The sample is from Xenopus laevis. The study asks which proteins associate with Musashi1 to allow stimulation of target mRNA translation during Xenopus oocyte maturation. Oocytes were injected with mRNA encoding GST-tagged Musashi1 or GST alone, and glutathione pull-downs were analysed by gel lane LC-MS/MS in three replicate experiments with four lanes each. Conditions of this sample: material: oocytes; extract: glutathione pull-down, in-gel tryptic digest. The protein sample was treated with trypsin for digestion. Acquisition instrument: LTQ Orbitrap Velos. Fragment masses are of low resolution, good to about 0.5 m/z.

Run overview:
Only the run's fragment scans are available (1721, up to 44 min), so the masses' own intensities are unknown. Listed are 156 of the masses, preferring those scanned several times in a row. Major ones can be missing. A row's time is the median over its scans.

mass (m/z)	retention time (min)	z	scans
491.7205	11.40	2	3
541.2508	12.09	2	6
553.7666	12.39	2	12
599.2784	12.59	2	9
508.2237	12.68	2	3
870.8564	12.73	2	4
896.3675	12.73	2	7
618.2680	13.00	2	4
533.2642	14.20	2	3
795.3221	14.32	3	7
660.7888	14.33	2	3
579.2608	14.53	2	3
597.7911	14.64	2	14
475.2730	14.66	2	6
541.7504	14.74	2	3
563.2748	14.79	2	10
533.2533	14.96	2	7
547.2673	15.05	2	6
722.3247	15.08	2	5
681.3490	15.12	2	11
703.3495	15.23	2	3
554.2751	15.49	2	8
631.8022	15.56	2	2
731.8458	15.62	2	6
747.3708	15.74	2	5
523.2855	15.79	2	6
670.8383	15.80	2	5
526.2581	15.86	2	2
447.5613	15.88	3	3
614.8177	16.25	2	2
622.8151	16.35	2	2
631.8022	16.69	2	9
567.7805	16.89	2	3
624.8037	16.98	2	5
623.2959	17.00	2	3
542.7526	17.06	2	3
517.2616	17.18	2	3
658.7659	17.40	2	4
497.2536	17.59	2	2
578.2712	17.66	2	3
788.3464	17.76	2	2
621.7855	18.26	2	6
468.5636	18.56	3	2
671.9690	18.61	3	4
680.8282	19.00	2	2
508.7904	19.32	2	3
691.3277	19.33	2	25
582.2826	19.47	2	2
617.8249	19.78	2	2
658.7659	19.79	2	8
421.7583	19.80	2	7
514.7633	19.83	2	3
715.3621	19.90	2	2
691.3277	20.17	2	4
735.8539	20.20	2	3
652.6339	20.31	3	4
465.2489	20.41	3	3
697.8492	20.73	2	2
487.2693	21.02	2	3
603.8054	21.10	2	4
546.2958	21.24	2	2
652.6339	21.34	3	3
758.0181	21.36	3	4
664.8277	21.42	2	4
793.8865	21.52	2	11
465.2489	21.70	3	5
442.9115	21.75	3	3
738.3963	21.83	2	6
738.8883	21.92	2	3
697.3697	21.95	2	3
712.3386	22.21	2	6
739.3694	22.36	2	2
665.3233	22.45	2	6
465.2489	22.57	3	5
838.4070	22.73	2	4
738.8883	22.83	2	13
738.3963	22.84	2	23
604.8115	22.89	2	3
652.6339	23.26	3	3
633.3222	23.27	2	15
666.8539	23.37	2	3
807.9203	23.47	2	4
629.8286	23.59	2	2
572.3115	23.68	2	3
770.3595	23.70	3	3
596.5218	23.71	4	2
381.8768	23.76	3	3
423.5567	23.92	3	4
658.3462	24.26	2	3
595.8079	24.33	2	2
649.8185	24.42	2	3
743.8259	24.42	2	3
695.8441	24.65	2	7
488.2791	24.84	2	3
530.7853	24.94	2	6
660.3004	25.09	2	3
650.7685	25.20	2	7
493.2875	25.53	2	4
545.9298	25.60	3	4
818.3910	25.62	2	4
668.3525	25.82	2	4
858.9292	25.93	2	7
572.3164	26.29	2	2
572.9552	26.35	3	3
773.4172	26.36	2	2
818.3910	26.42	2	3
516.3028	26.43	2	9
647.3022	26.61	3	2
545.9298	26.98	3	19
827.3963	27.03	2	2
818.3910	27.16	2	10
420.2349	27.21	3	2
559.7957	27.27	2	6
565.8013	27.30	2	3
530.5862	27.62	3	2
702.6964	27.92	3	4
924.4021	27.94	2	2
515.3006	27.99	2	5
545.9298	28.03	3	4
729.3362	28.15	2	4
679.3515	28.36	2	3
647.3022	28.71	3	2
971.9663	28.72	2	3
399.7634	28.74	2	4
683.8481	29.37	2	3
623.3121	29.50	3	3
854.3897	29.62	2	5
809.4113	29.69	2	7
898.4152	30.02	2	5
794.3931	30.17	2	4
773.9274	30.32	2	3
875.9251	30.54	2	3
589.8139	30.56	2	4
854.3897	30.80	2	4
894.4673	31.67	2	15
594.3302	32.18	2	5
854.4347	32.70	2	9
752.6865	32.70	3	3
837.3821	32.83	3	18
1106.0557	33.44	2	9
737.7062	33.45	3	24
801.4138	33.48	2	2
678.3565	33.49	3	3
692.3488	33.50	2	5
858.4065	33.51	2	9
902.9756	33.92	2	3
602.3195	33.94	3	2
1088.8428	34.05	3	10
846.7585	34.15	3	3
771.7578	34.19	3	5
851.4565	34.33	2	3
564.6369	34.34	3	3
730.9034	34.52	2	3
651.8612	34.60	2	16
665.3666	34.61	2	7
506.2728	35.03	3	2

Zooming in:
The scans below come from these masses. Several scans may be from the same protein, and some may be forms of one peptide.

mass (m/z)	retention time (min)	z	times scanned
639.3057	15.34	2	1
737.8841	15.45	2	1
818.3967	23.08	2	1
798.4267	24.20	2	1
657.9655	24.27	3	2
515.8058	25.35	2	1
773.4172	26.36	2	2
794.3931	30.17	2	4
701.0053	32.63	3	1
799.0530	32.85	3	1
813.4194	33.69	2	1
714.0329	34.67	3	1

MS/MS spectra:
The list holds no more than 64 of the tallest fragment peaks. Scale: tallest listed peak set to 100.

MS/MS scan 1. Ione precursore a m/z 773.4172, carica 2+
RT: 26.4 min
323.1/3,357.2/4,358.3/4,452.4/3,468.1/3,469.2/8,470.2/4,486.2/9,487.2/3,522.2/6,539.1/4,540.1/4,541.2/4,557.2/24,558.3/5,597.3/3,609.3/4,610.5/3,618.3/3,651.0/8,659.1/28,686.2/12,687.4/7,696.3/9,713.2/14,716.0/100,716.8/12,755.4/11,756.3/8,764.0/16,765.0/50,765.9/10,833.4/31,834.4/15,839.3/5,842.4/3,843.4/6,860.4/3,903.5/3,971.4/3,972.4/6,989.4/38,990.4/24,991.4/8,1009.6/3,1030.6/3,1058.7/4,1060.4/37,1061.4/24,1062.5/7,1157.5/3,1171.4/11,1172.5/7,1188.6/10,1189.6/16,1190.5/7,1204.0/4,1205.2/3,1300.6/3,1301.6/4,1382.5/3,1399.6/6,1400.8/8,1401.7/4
Matched peaks: {"b4-H2O": 468.1, "b4-NH3": 469.2, "b4": 486.2, "b4 isotope": 487.2, "b5-H2O": 539.1, "y5 or b5": 557.2, "b6-NH3": 597.3, "y12 2+": 659.1, "y6": 686.2, "b7-NH3": 696.3, "b7": 713.2, "y13 2+": 716.0, "y7": 833.4, "y7 isotope": 834.4, "b8-H2O": 842.4, "b8-NH3": 843.4, "b8": 860.4, "b9 or y9": 989.4, "y10": 1060.4, "y10 isotope": 1061.4, "y11": 1188.6, "b12": 1300.6, "b13-NH3": 1382.5, "b13": 1399.6}
Putative IDs:
  DNKQAGVFEPTLVK	99%
Protein: T-complex protein 1 subunit alpha (tcp1.S, Q6NTQ5)

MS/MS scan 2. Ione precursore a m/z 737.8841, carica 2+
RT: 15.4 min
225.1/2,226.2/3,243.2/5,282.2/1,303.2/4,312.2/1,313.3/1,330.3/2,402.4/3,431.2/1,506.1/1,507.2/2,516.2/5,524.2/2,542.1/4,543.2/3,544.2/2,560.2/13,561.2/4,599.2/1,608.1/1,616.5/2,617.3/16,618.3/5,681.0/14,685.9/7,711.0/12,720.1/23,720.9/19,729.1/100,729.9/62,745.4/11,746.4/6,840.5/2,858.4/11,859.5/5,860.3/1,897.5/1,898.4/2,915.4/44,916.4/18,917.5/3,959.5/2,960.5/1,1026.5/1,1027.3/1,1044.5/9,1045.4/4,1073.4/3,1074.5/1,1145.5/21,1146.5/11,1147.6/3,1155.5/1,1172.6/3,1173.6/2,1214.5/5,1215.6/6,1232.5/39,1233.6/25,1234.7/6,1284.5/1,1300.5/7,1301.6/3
Matched peaks: {"b2-H2O": 225.1, "b2-NH3": 226.2, "b2": 243.2, "y2": 303.2, "y3": 402.4, "b4": 431.2, "y4": 516.2, "b5-H2O": 542.1, "b5": 560.2, "b5 isotope": 561.2, "y5": 617.3, "y5 isotope": 618.3, "y12 2+": 681.0, "precursor-H2O 2+": 729.1, "y6": 745.4, "y6 isotope": 746.4, "y7 or b8": 858.4, "y8-H2O": 897.5, "y8-NH3": 898.4, "y8": 915.4, "y8 isotope": 916.4, "b9": 959.5, "b9 isotope": 960.5, "y9-H2O": 1026.5, "y9-H2O isotope": 1027.3, "y9": 1044.5, "b10": 1073.4, "b10 isotope": 1074.5, "y10": 1145.5, "y10 isotope": 1146.5, "b11": 1172.6, "b11 isotope": 1173.6, "y11-H2O": 1214.5, "y11-NH3": 1215.6, "y11": 1232.5, "y11 isotope": 1233.6, "b12": 1300.5, "b12 isotope": 1301.6}
Putative IDs:
  NKSTEGLQTNVQR	99%
Protein: 60S ribosomal protein L13 (rpl13.S, Q6DJN5)

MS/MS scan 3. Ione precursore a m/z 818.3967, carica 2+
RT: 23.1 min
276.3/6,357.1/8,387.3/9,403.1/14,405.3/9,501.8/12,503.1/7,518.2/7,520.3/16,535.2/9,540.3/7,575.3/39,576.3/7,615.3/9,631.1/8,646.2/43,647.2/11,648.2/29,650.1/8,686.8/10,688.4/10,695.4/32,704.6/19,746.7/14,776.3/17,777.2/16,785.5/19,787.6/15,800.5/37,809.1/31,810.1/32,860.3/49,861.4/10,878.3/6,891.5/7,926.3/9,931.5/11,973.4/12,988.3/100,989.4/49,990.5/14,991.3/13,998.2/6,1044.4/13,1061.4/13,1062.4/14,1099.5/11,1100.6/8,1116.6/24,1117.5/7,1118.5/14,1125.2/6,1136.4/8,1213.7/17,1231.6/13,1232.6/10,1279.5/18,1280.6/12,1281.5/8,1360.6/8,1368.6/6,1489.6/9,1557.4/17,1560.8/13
Matched peaks: {"y2": 276.3, "b3": 357.1, "y3": 405.3, "y4": 518.2, "b4": 520.3, "y5": 575.3, "y5 isotope": 576.3, "b5-NH3": 631.1, "y6": 646.2, "y6 isotope": 647.2, "b5": 648.2, "b6-NH3": 688.4, "y13-H2O 2+": 695.4, "y13 2+": 704.6, "b7": 776.3, "precursor-H2O 2+": 809.1, "y8": 860.3, "y8 isotope": 861.4, "b8": 891.5, "y9": 931.5, "b9-NH3": 973.4, "y10": 988.3, "y10 isotope": 989.4, "b10-NH3": 1044.4, "b10": 1061.4, "y11-NH3": 1099.5, "y11-NH3 isotope": 1100.6, "y11": 1116.6, "y11 isotope": 1117.5, "b11": 1118.5, "b12-H2O": 1213.7, "b12": 1231.6, "b12 isotope": 1232.6, "y12": 1279.5, "y12 isotope": 1280.6, "b13": 1360.6, "b14": 1489.6}
Putative IDs:
  IDQYQGADVAGLEEK	99%
Protein: MGC81675 protein (txnl1.S, Q6DDW1)

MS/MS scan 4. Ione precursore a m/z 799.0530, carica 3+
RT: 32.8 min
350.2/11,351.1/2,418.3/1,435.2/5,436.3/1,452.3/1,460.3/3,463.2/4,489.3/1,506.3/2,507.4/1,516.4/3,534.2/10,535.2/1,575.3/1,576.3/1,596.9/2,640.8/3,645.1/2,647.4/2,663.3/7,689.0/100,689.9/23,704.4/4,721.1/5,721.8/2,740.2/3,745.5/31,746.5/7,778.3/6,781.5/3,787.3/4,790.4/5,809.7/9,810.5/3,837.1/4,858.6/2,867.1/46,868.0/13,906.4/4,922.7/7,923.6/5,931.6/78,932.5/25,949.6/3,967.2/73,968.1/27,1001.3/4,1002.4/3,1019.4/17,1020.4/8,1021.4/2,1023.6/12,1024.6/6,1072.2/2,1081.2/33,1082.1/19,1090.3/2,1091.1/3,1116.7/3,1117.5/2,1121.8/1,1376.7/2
Matched peaks: {"b3": 350.2, "b3 isotope": 351.1, "a4": 435.2, "y4": 460.3, "b4": 463.2, "b5": 534.2, "b5 isotope": 535.2, "y5": 575.3, "y10 2+": 596.9, "y11 2+": 640.8, "b6": 663.3, "y12 2+": 689.0, "y13 2+": 745.5, "b7": 778.3, "b14-H2O 2+": 781.5, "b14 2+": 790.4, "y14 2+": 809.7, "y15 2+": 867.1, "b8": 906.4, "y16 2+": 931.6, "y17 2+": 967.2, "b9": 1019.4, "b9 isotope": 1020.4, "y18 2+": 1023.6, "y19 2+": 1081.2, "y20 2+": 1116.7, "y12": 1376.7}
Putative IDs:
  YADLAEDQLPSC[Carbamidomethyl]ESLKDTIAR	99%
Protein: Phosphoglycerate mutase (pgam1.S, Q6AZP8)

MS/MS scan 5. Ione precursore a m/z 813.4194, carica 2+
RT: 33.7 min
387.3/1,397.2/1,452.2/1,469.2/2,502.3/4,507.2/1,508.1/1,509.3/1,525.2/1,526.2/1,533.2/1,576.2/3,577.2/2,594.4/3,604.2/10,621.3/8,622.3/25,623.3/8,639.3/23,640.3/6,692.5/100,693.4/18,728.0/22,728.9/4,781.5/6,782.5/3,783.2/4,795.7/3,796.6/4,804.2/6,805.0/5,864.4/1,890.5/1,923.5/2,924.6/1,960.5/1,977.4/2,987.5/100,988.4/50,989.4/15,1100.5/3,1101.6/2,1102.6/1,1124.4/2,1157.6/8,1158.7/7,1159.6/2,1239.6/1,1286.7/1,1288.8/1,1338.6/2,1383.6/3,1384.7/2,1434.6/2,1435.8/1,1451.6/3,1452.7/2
Matched peaks: {"b5-NH3": 452.2, "b5": 469.2, "y4": 502.3, "b7-H2O": 621.3, "b7-NH3": 622.3, "b7-NH3 isotope": 623.3, "b7": 639.3, "b7 isotope": 640.3, "y12 2+": 692.5, "y13 2+": 728.0, "b9": 864.4, "b10": 977.4, "y8": 987.5, "y8 isotope": 988.4, "y9": 1100.5, "y9 isotope": 1101.6, "b11": 1124.4, "y10": 1157.6, "y10 isotope": 1158.7, "b13": 1338.6, "y12": 1383.6, "y12 isotope": 1384.7, "b14": 1451.6, "b14 isotope": 1452.7}
Putative IDs:
  GNAPEGLPQLM[Oxidation]DVLR	99%
Protein: CCR4-NOT transcription complex subunit 1 isoform X1 (cnot1.S, A0A8J0V6Y7)

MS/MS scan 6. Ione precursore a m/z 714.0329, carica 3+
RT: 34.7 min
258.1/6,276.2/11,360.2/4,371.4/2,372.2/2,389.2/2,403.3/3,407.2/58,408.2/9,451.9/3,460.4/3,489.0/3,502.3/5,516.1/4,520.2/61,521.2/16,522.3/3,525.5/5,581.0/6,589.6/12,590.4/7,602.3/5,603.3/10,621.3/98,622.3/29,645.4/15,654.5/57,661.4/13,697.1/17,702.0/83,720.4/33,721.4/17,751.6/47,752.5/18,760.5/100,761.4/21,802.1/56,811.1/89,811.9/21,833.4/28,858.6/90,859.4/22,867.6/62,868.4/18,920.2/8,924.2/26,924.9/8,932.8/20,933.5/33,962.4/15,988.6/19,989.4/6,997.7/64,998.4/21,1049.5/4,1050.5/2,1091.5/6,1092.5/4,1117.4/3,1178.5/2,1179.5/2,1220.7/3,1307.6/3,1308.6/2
Matched peaks: {"y2-H2O": 258.1, "y2": 276.2, "y3-H2O": 389.2, "b3": 403.3, "y3": 407.2, "y3 isotope": 408.2, "y4-H2O": 502.3, "y4": 520.2, "y4 isotope": 521.2, "b9 2+": 525.5, "b10 2+": 589.6, "y5-H2O": 603.3, "y5": 621.3, "y5 isotope": 622.3, "b11-H2O 2+": 645.4, "b11 2+": 654.5, "y11 2+": 661.4, "b12-H2O 2+": 702.0, "y6": 720.4, "y6 isotope": 721.4, "b13-H2O 2+": 751.6, "b13 2+": 760.5, "b14-H2O 2+": 802.1, "b14 2+": 811.1, "y7": 833.4, "b15-H2O 2+": 858.6, "b15 2+": 867.6, "b16-H2O 2+": 924.2, "b16 2+": 932.8, "y8": 962.4, "b17-H2O 2+": 988.6, "b17 2+": 997.7, "b9": 1049.5, "b9 isotope": 1050.5, "y9": 1091.5, "y9 isotope": 1092.5, "b10": 1178.5, "b10 isotope": 1179.5, "y10": 1220.7, "b11": 1307.6, "b11 isotope": 1308.6}
Putative IDs:
  VFRSDTITEEELVTLMEK	99%
Protein: carbonyl reductase (NADPH) (cbr1.L, A0A1L8HCF0)

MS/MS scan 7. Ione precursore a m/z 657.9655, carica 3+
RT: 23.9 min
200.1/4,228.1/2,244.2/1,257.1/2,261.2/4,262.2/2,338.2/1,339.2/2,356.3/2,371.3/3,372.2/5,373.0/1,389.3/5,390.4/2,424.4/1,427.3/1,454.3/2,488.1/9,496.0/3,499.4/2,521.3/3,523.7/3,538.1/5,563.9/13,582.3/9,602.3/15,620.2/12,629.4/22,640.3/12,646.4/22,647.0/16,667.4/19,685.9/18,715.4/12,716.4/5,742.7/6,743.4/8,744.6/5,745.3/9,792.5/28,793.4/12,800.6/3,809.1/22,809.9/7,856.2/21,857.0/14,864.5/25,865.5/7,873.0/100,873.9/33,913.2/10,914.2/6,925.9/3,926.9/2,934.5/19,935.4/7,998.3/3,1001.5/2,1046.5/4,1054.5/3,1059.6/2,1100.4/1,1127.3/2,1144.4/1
Matched peaks: {"y2": 261.2, "y3-H2O": 371.3, "y3-NH3": 372.2, "y3": 389.3, "y4 or y8 2+": 488.1, "b9 2+": 563.9, "y5": 602.3, "b10-H2O 2+": 620.2, "b10 2+": 629.4, "b11 2+": 685.9, "y6": 715.4, "y6 isotope": 716.4, "b12 2+": 742.7, "b13 2+": 792.5, "b14 2+": 856.2, "y15 2+ or b15 2+": 913.2, "b8": 998.3}
Putative IDs:
  M[Oxidation]SM[Dioxidation]KEVDEQMLNVQNK	75%
  MSM[Dioxidation]KEVDEQM[Oxidation]LNVQNK	10%
The site of the modification is ambiguous.
Protein: Tubulin beta-4 chain (tubb4, P30883) (or a close relative), if the peptide is right

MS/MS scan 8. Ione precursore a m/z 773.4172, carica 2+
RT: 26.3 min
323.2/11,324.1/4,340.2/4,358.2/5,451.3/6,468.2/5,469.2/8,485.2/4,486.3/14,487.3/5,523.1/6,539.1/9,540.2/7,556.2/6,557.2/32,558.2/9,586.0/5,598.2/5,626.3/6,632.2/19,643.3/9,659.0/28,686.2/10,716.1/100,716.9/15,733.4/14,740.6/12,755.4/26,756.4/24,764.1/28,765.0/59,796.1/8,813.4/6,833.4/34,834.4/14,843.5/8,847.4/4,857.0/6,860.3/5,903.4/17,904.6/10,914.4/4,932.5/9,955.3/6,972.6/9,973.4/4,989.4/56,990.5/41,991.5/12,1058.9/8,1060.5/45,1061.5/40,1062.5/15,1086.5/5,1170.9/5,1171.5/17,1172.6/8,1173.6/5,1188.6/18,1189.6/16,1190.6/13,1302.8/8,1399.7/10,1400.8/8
The same precursor as scan 1 and at about the same time. Recurring here: scan 1's b8, b13, y6, y7, y10, y11, y12 2+ and y13 2+.
Matched peaks: {"b3-H2O": 340.2, "b3": 358.2, "b4-H2O": 468.2, "b4-NH3": 469.2, "b5-H2O": 539.1, "b5 or y5": 557.2, "y12 2+": 659.0, "y6": 686.2, "y13 2+": 716.1, "y7": 833.4, "y7 isotope": 834.4, "b8": 860.3, "y8-H2O": 914.4, "y8": 932.5, "y9 or b9": 989.4, "y10": 1060.5, "b10": 1086.5, "y11-NH3": 1171.5, "y11-NH3 isotope": 1172.6, "y11": 1188.6, "y11 isotope": 1189.6, "b13": 1399.7, "b13 isotope": 1400.8}
Putative IDs:
  DNKQAGVFEPTLVK	99%
Protein: T-complex protein 1 subunit alpha (tcp1.S, Q6NTQ5)

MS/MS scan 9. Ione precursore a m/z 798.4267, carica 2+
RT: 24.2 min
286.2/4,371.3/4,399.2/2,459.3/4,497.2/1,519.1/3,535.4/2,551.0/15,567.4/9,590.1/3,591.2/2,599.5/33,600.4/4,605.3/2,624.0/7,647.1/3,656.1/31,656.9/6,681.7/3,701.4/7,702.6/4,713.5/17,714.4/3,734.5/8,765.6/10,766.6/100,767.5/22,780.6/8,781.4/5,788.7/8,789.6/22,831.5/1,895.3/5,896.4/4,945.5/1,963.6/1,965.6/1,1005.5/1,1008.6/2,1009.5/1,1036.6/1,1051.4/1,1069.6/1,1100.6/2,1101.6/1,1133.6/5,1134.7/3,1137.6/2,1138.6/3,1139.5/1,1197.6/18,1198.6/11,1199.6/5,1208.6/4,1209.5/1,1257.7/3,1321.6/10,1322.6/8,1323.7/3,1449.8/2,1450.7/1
Matched peaks: {"b3": 286.2, "b4": 399.2, "y4": 459.3, "y9 2+": 551.0, "y10 2+": 599.5, "a6": 605.3, "y11 2+": 656.1, "y6": 701.4, "y6 isotope": 702.6, "y12 2+": 713.5, "precursor-H2O 2+": 789.6, "b8": 895.3, "y8-H2O": 945.5, "b9": 1008.6, "b9 isotope": 1009.5, "b10": 1137.6, "y10": 1197.6, "y10 isotope": 1198.6, "b11": 1208.6, "b11 isotope": 1209.5, "b12": 1321.6, "b12 isotope": 1322.6, "b13": 1449.8, "b13 isotope": 1450.7}
Putative IDs:
  AVDLPHM[Oxidation]DIEALKK	99%
Protein: Large ribosomal subunit protein uL1 (rpl10a, Q7ZYS8)

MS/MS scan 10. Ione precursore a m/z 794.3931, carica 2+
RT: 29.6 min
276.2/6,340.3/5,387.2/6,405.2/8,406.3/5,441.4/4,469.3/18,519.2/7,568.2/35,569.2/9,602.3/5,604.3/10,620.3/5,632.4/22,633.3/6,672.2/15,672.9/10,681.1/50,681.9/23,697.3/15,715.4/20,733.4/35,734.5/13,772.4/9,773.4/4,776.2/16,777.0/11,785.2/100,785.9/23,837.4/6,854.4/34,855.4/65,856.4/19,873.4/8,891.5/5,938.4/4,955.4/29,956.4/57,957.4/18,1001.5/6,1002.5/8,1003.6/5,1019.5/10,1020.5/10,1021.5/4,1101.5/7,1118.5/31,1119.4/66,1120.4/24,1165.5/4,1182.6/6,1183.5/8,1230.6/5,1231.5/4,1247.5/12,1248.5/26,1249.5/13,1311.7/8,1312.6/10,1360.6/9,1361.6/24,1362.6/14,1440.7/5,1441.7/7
Matched peaks: {"y2": 276.2, "b3": 340.3, "y3-H2O": 387.2, "y3": 405.2, "a4": 441.4, "b4": 469.3, "y4": 568.2, "y4 isotope": 569.2, "a5": 604.3, "b5": 632.4, "b5 isotope": 633.3, "y11 2+": 681.1, "y5": 697.3, "b6-H2O": 715.4, "b6": 733.4, "b6 isotope": 734.5, "b7-H2O": 772.4, "b7-H2O isotope": 773.4, "precursor-H2O 2+": 785.2, "y7-H2O": 837.4, "y7": 855.4, "y7 isotope": 856.4, "b8-H2O": 873.4, "b8": 891.5, "y8-H2O": 938.4, "y8": 956.4, "y8 isotope": 957.4, "b9-H2O": 1002.5, "b9": 1020.5, "b9 isotope": 1021.5, "y9-H2O": 1101.5, "y9": 1119.4, "y9 isotope": 1120.4, "b10-H2O": 1165.5, "b10": 1183.5, "y10-H2O": 1230.6, "y10": 1248.5, "y10 isotope": 1249.5, "b11": 1312.6, "y11": 1361.6, "y11 isotope": 1362.6, "b12": 1441.7}
Putative IDs:
  LLLEYTGTQ[Deamidated]YEEK	98%
Protein: Glutathione S-transferase (gstm1.S, Q7SZ23)

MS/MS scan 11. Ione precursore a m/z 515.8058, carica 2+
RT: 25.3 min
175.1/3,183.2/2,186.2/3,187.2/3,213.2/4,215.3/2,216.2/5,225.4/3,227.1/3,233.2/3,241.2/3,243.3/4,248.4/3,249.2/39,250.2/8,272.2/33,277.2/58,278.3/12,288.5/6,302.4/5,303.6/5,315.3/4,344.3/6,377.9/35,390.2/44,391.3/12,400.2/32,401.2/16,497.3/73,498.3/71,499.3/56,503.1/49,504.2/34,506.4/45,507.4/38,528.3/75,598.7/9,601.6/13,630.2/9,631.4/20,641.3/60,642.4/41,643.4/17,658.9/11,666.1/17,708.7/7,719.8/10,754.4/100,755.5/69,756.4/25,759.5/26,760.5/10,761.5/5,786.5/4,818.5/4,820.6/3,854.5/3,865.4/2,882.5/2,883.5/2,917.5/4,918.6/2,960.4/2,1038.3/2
Matched peaks: {"y1": 175.1, "a2": 249.2, "y2": 272.2, "b2": 277.2, "y6 2+": 377.9, "b3": 390.2, "b3 isotope": 391.3, "y3": 400.2, "y4": 528.3, "b5": 631.4, "y5": 641.3, "y6": 754.4, "b6": 759.5, "b6 isotope": 760.5, "y7": 917.5, "y7 isotope": 918.6}
Putative IDs:
  LYIIQQPR	50%
  LYLIQQPR	50%
Mass alone cannot separate the I and L versions.
Protein: Death-associated protein-like 1.L (dapl1.L, A3KMT2) (or a close relative)

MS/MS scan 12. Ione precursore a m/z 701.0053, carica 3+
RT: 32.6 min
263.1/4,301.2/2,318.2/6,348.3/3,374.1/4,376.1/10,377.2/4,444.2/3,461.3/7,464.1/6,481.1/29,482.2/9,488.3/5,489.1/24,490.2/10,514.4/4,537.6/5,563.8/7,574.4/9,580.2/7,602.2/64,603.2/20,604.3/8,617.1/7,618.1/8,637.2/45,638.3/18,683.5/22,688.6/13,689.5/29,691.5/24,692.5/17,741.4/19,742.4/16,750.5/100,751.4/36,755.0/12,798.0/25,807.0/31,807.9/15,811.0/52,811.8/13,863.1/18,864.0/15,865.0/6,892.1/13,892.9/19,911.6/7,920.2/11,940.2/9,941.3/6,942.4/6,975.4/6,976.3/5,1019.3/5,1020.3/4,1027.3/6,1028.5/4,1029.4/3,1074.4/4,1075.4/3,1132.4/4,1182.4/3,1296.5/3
Matched peaks: {"y3-NH3": 301.2, "y3": 318.2, "b3-H2O": 374.1, "y4-NH3": 464.1, "y4": 481.1, "y4 isotope": 482.2, "y10 2+": 514.4, "y11 2+": 563.8, "y5": 580.2, "b5": 618.1, "y6": 637.2, "y6 isotope": 638.3, "b12 2+": 683.5, "b15 2+": 811.0, "b16 2+": 892.9, "b8": 975.4, "y10": 1027.3, "y10 isotope": 1028.5, "b9": 1074.4, "b9 isotope": 1075.4}
Putative IDs:
  DM[Dioxidation]IILPEMVGSM[Oxidation]VGVYNGK	40%
Protein: Small ribosomal subunit protein uS19 (rps15, P20342), if the peptide is right

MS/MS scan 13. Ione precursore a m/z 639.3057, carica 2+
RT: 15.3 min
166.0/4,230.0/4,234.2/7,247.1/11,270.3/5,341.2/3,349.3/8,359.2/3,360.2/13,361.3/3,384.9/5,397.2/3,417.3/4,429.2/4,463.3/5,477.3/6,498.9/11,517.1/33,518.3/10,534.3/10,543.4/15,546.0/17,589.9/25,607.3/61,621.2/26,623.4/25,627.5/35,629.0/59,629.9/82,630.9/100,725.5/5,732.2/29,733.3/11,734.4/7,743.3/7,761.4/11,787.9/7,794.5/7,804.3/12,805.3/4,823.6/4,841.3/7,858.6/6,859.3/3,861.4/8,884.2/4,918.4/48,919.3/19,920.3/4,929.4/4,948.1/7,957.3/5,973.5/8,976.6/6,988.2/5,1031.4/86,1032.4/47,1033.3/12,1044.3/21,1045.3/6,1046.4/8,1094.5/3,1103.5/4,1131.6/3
Matched peaks: {"y2": 234.2, "b2": 247.1, "y3": 349.3, "b3": 360.2, "b3 isotope": 361.3, "b4": 417.3, "y5": 517.1, "y5 isotope": 518.3, "b5": 546.0, "y11 2+": 589.9, "precursor-H2O 2+": 629.9, "y7": 732.2, "y7 isotope": 733.3, "b7-H2O": 743.3, "b7": 761.4, "b8-NH3": 841.3, "y8": 861.4, "y9": 918.4, "y9 isotope": 919.3, "b9": 929.4, "y10": 1031.4, "y10 isotope": 1032.4, "b10": 1044.3, "b10 isotope": 1045.3, "a11": 1103.5}
Putative IDs:
  VM[Oxidation]LGETNPADSK	90%
  M[Oxidation]VDIAEGGQDVK	5%
The fragments do not clearly separate these candidates.

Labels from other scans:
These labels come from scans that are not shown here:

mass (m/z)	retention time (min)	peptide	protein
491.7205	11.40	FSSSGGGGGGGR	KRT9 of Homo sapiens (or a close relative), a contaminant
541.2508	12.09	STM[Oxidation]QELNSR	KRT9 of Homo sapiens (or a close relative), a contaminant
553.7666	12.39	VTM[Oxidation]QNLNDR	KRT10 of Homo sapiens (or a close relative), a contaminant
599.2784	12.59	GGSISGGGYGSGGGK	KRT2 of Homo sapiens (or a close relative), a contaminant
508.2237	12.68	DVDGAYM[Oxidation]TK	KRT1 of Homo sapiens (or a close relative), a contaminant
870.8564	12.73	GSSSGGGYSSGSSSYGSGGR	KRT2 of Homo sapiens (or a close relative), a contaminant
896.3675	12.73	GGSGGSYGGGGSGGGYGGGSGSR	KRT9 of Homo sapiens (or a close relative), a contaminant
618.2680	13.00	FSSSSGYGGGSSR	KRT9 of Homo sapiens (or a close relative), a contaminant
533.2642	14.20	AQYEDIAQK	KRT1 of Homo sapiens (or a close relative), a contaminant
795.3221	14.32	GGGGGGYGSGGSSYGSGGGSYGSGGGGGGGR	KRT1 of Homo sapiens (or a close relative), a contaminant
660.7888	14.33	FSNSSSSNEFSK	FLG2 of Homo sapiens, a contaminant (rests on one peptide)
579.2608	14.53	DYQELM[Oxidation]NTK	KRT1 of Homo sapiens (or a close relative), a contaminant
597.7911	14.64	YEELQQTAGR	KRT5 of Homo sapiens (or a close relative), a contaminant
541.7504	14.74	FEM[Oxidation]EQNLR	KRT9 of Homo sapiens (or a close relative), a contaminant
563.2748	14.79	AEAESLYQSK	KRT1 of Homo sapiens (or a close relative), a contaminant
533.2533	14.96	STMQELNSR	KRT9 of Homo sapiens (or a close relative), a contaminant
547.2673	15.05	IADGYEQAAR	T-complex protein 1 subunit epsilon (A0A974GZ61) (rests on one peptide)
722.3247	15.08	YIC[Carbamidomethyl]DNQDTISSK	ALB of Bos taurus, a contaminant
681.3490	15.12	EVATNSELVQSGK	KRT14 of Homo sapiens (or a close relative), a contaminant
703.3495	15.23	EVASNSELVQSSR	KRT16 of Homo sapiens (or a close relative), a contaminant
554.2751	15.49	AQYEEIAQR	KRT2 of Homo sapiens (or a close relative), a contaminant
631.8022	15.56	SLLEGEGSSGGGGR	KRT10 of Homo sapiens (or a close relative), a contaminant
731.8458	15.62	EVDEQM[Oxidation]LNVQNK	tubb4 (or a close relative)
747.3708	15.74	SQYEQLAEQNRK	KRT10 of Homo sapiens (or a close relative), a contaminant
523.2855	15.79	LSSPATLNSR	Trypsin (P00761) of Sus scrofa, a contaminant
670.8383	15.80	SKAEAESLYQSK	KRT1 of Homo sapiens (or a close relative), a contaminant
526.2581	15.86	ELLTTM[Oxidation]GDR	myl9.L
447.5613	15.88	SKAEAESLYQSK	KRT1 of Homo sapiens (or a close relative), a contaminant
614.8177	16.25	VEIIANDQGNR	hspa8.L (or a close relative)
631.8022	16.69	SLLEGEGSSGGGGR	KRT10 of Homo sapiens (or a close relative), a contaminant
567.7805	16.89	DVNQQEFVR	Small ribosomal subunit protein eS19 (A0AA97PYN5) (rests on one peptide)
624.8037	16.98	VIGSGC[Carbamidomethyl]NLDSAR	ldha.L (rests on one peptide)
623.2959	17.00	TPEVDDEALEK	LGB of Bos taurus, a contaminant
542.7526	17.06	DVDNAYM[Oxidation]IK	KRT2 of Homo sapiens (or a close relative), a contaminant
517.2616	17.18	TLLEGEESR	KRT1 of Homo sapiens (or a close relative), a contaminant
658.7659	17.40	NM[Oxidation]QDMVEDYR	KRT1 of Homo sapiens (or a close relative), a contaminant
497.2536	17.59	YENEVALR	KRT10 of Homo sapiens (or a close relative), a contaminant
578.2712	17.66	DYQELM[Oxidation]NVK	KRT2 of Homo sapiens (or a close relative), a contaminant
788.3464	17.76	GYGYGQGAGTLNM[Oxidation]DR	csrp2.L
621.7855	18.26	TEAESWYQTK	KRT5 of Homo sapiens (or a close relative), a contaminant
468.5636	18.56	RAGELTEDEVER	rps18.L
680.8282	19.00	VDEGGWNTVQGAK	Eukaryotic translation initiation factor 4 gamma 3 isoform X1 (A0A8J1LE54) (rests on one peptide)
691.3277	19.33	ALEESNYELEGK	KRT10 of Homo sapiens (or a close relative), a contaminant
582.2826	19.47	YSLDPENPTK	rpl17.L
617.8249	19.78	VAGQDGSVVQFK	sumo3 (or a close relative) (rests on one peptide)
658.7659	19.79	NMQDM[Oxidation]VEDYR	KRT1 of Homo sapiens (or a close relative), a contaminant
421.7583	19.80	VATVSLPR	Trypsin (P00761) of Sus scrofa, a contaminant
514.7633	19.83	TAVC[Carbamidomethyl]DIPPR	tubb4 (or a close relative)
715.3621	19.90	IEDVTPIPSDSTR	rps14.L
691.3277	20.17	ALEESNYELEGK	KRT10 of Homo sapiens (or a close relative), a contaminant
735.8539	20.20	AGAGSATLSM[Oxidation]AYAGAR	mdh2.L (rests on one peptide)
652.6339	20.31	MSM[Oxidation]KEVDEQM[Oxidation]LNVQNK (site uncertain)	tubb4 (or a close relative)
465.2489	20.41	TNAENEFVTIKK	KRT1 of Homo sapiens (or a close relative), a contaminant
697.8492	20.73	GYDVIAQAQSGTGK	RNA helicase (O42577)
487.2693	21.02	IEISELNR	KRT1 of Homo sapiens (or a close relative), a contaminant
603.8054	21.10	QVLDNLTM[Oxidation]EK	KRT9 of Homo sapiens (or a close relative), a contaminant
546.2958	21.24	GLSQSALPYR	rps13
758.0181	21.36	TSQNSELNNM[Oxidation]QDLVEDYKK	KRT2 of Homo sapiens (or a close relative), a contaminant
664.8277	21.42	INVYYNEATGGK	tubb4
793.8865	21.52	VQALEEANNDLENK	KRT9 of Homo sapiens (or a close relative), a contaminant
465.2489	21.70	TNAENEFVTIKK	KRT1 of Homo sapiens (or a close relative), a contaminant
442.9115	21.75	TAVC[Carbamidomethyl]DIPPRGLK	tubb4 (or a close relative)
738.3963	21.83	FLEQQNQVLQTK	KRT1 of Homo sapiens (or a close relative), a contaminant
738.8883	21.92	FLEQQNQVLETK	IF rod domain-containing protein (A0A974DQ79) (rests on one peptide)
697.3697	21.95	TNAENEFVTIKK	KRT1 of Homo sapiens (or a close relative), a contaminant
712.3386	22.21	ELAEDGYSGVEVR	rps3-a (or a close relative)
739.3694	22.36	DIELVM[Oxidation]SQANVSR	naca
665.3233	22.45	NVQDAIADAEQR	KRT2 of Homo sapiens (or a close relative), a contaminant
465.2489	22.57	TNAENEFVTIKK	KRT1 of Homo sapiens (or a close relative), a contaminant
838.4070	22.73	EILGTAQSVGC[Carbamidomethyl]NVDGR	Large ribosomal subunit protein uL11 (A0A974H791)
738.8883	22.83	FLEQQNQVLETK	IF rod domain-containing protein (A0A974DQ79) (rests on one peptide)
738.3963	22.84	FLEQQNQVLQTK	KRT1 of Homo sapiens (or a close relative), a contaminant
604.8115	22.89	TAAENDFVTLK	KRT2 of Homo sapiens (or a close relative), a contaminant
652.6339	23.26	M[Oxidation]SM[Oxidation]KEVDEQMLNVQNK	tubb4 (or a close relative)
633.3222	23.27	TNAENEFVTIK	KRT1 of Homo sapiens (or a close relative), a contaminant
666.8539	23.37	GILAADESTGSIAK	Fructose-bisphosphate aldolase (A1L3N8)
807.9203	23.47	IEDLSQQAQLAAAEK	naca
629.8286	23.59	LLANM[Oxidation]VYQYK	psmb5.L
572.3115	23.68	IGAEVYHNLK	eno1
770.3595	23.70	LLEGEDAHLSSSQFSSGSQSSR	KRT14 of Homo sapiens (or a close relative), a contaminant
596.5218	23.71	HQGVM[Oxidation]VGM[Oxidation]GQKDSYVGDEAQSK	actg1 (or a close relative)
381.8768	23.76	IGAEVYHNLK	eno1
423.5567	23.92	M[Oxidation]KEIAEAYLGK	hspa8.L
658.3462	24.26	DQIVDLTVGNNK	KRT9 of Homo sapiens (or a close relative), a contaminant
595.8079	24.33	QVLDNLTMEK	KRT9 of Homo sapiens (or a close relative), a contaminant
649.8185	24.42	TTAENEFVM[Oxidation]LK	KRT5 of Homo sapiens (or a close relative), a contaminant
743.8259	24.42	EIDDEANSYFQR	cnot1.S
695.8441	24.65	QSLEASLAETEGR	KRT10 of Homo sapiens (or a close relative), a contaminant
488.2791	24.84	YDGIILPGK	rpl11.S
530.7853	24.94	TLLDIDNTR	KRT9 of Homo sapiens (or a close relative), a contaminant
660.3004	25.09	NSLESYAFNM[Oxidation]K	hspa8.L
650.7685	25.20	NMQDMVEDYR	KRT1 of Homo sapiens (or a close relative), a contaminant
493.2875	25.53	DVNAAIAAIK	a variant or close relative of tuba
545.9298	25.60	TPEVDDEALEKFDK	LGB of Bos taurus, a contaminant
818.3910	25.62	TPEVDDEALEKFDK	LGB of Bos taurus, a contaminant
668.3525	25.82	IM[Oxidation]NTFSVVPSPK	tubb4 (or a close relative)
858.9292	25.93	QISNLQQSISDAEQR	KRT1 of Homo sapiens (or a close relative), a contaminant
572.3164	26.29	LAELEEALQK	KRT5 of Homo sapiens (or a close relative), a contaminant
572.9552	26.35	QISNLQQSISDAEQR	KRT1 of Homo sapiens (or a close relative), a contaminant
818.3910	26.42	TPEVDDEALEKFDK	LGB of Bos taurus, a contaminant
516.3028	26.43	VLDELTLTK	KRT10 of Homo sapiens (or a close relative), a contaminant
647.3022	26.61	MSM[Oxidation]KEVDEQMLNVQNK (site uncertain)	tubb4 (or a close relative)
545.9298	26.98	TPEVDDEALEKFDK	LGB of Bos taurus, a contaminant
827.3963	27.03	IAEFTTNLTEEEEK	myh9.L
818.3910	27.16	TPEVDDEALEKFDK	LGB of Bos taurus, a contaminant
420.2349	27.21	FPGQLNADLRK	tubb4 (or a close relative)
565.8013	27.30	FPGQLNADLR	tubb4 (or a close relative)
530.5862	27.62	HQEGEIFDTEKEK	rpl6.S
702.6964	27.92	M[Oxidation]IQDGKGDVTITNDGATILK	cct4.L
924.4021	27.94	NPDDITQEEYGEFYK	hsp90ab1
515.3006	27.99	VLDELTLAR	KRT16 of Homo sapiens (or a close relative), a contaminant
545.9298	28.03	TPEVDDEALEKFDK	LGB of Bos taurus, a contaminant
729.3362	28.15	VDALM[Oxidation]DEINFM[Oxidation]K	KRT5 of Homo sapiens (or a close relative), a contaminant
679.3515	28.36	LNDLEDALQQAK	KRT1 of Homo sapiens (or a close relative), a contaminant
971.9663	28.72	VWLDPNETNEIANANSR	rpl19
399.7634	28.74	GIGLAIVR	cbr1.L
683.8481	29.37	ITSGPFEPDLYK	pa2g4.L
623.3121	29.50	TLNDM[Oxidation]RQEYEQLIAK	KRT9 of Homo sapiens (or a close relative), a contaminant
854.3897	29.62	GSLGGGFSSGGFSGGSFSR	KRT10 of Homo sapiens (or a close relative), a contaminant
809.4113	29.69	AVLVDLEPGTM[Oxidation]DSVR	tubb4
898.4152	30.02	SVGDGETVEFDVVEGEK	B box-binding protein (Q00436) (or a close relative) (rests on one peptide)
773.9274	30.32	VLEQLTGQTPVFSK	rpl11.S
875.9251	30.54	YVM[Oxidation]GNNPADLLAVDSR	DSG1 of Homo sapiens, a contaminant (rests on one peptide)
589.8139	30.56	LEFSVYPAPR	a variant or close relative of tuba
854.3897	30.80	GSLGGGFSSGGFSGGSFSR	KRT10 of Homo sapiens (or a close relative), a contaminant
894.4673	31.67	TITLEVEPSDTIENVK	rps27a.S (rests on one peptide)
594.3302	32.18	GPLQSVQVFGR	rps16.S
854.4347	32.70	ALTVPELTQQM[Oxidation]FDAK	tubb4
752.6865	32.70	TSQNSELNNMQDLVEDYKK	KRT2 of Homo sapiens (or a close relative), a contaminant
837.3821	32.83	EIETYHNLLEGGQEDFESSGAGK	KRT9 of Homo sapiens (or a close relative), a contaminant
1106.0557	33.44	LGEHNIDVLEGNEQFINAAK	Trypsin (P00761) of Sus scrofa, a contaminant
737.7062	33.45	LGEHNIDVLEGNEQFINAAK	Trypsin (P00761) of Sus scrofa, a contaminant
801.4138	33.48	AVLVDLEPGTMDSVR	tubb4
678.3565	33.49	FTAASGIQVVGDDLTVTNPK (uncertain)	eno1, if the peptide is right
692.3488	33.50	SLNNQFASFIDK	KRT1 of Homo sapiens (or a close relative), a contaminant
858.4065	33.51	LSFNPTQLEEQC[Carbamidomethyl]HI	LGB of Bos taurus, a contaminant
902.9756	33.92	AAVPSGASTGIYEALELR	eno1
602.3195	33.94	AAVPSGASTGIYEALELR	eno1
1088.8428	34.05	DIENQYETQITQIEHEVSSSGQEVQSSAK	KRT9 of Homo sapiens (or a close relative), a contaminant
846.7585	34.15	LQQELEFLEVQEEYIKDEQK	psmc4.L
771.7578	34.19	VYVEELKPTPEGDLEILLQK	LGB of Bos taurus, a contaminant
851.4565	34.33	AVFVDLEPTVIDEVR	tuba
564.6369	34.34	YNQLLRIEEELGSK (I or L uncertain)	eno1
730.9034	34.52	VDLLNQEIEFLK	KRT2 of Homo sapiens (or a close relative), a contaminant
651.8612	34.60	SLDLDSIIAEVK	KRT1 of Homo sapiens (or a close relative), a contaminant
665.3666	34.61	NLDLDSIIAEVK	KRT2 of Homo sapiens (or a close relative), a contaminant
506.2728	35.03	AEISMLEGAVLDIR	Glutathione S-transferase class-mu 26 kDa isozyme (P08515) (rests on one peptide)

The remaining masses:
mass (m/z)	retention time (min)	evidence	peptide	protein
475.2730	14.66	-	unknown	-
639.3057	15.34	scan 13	VM[Oxidation]LGETNPADSK	-
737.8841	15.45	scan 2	NKSTEGLQTNVQR	rpl13.S
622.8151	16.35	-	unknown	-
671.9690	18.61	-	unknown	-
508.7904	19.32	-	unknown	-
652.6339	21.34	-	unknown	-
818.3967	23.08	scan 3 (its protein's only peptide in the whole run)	IDQYQGADVAGLEEK	txnl1.S (rests on one peptide)
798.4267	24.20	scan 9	AVDLPHM[Oxidation]DIEALKK	rpl10a
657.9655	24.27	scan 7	M[Oxidation]SM[Dioxidation]KEVDEQMLNVQNK (uncertain)	tubb4 (or a close relative), if the peptide is right
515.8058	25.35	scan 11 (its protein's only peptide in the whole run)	LYIIQQPR (I or L uncertain)	dapl1.L (or a close relative) (rests on one peptide)
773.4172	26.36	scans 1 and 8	DNKQAGVFEPTLVK	tcp1.S
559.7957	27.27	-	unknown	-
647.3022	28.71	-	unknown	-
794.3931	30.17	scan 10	LLLEYTGTQ[Deamidated]YEEK	gstm1.S
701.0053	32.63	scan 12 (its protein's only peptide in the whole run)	DM[Dioxidation]IILPEMVGSM[Oxidation]VGVYNGK (only a guess)	rps15, if the peptide is right (rests on one peptide)
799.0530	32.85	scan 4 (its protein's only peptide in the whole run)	YADLAEDQLPSC[Carbamidomethyl]ESLKDTIAR	pgam1.S (rests on one peptide)
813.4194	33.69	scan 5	GNAPEGLPQLM[Oxidation]DVLR	cnot1.S
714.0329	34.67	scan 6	VFRSDTITEEELVTLMEK	cbr1.L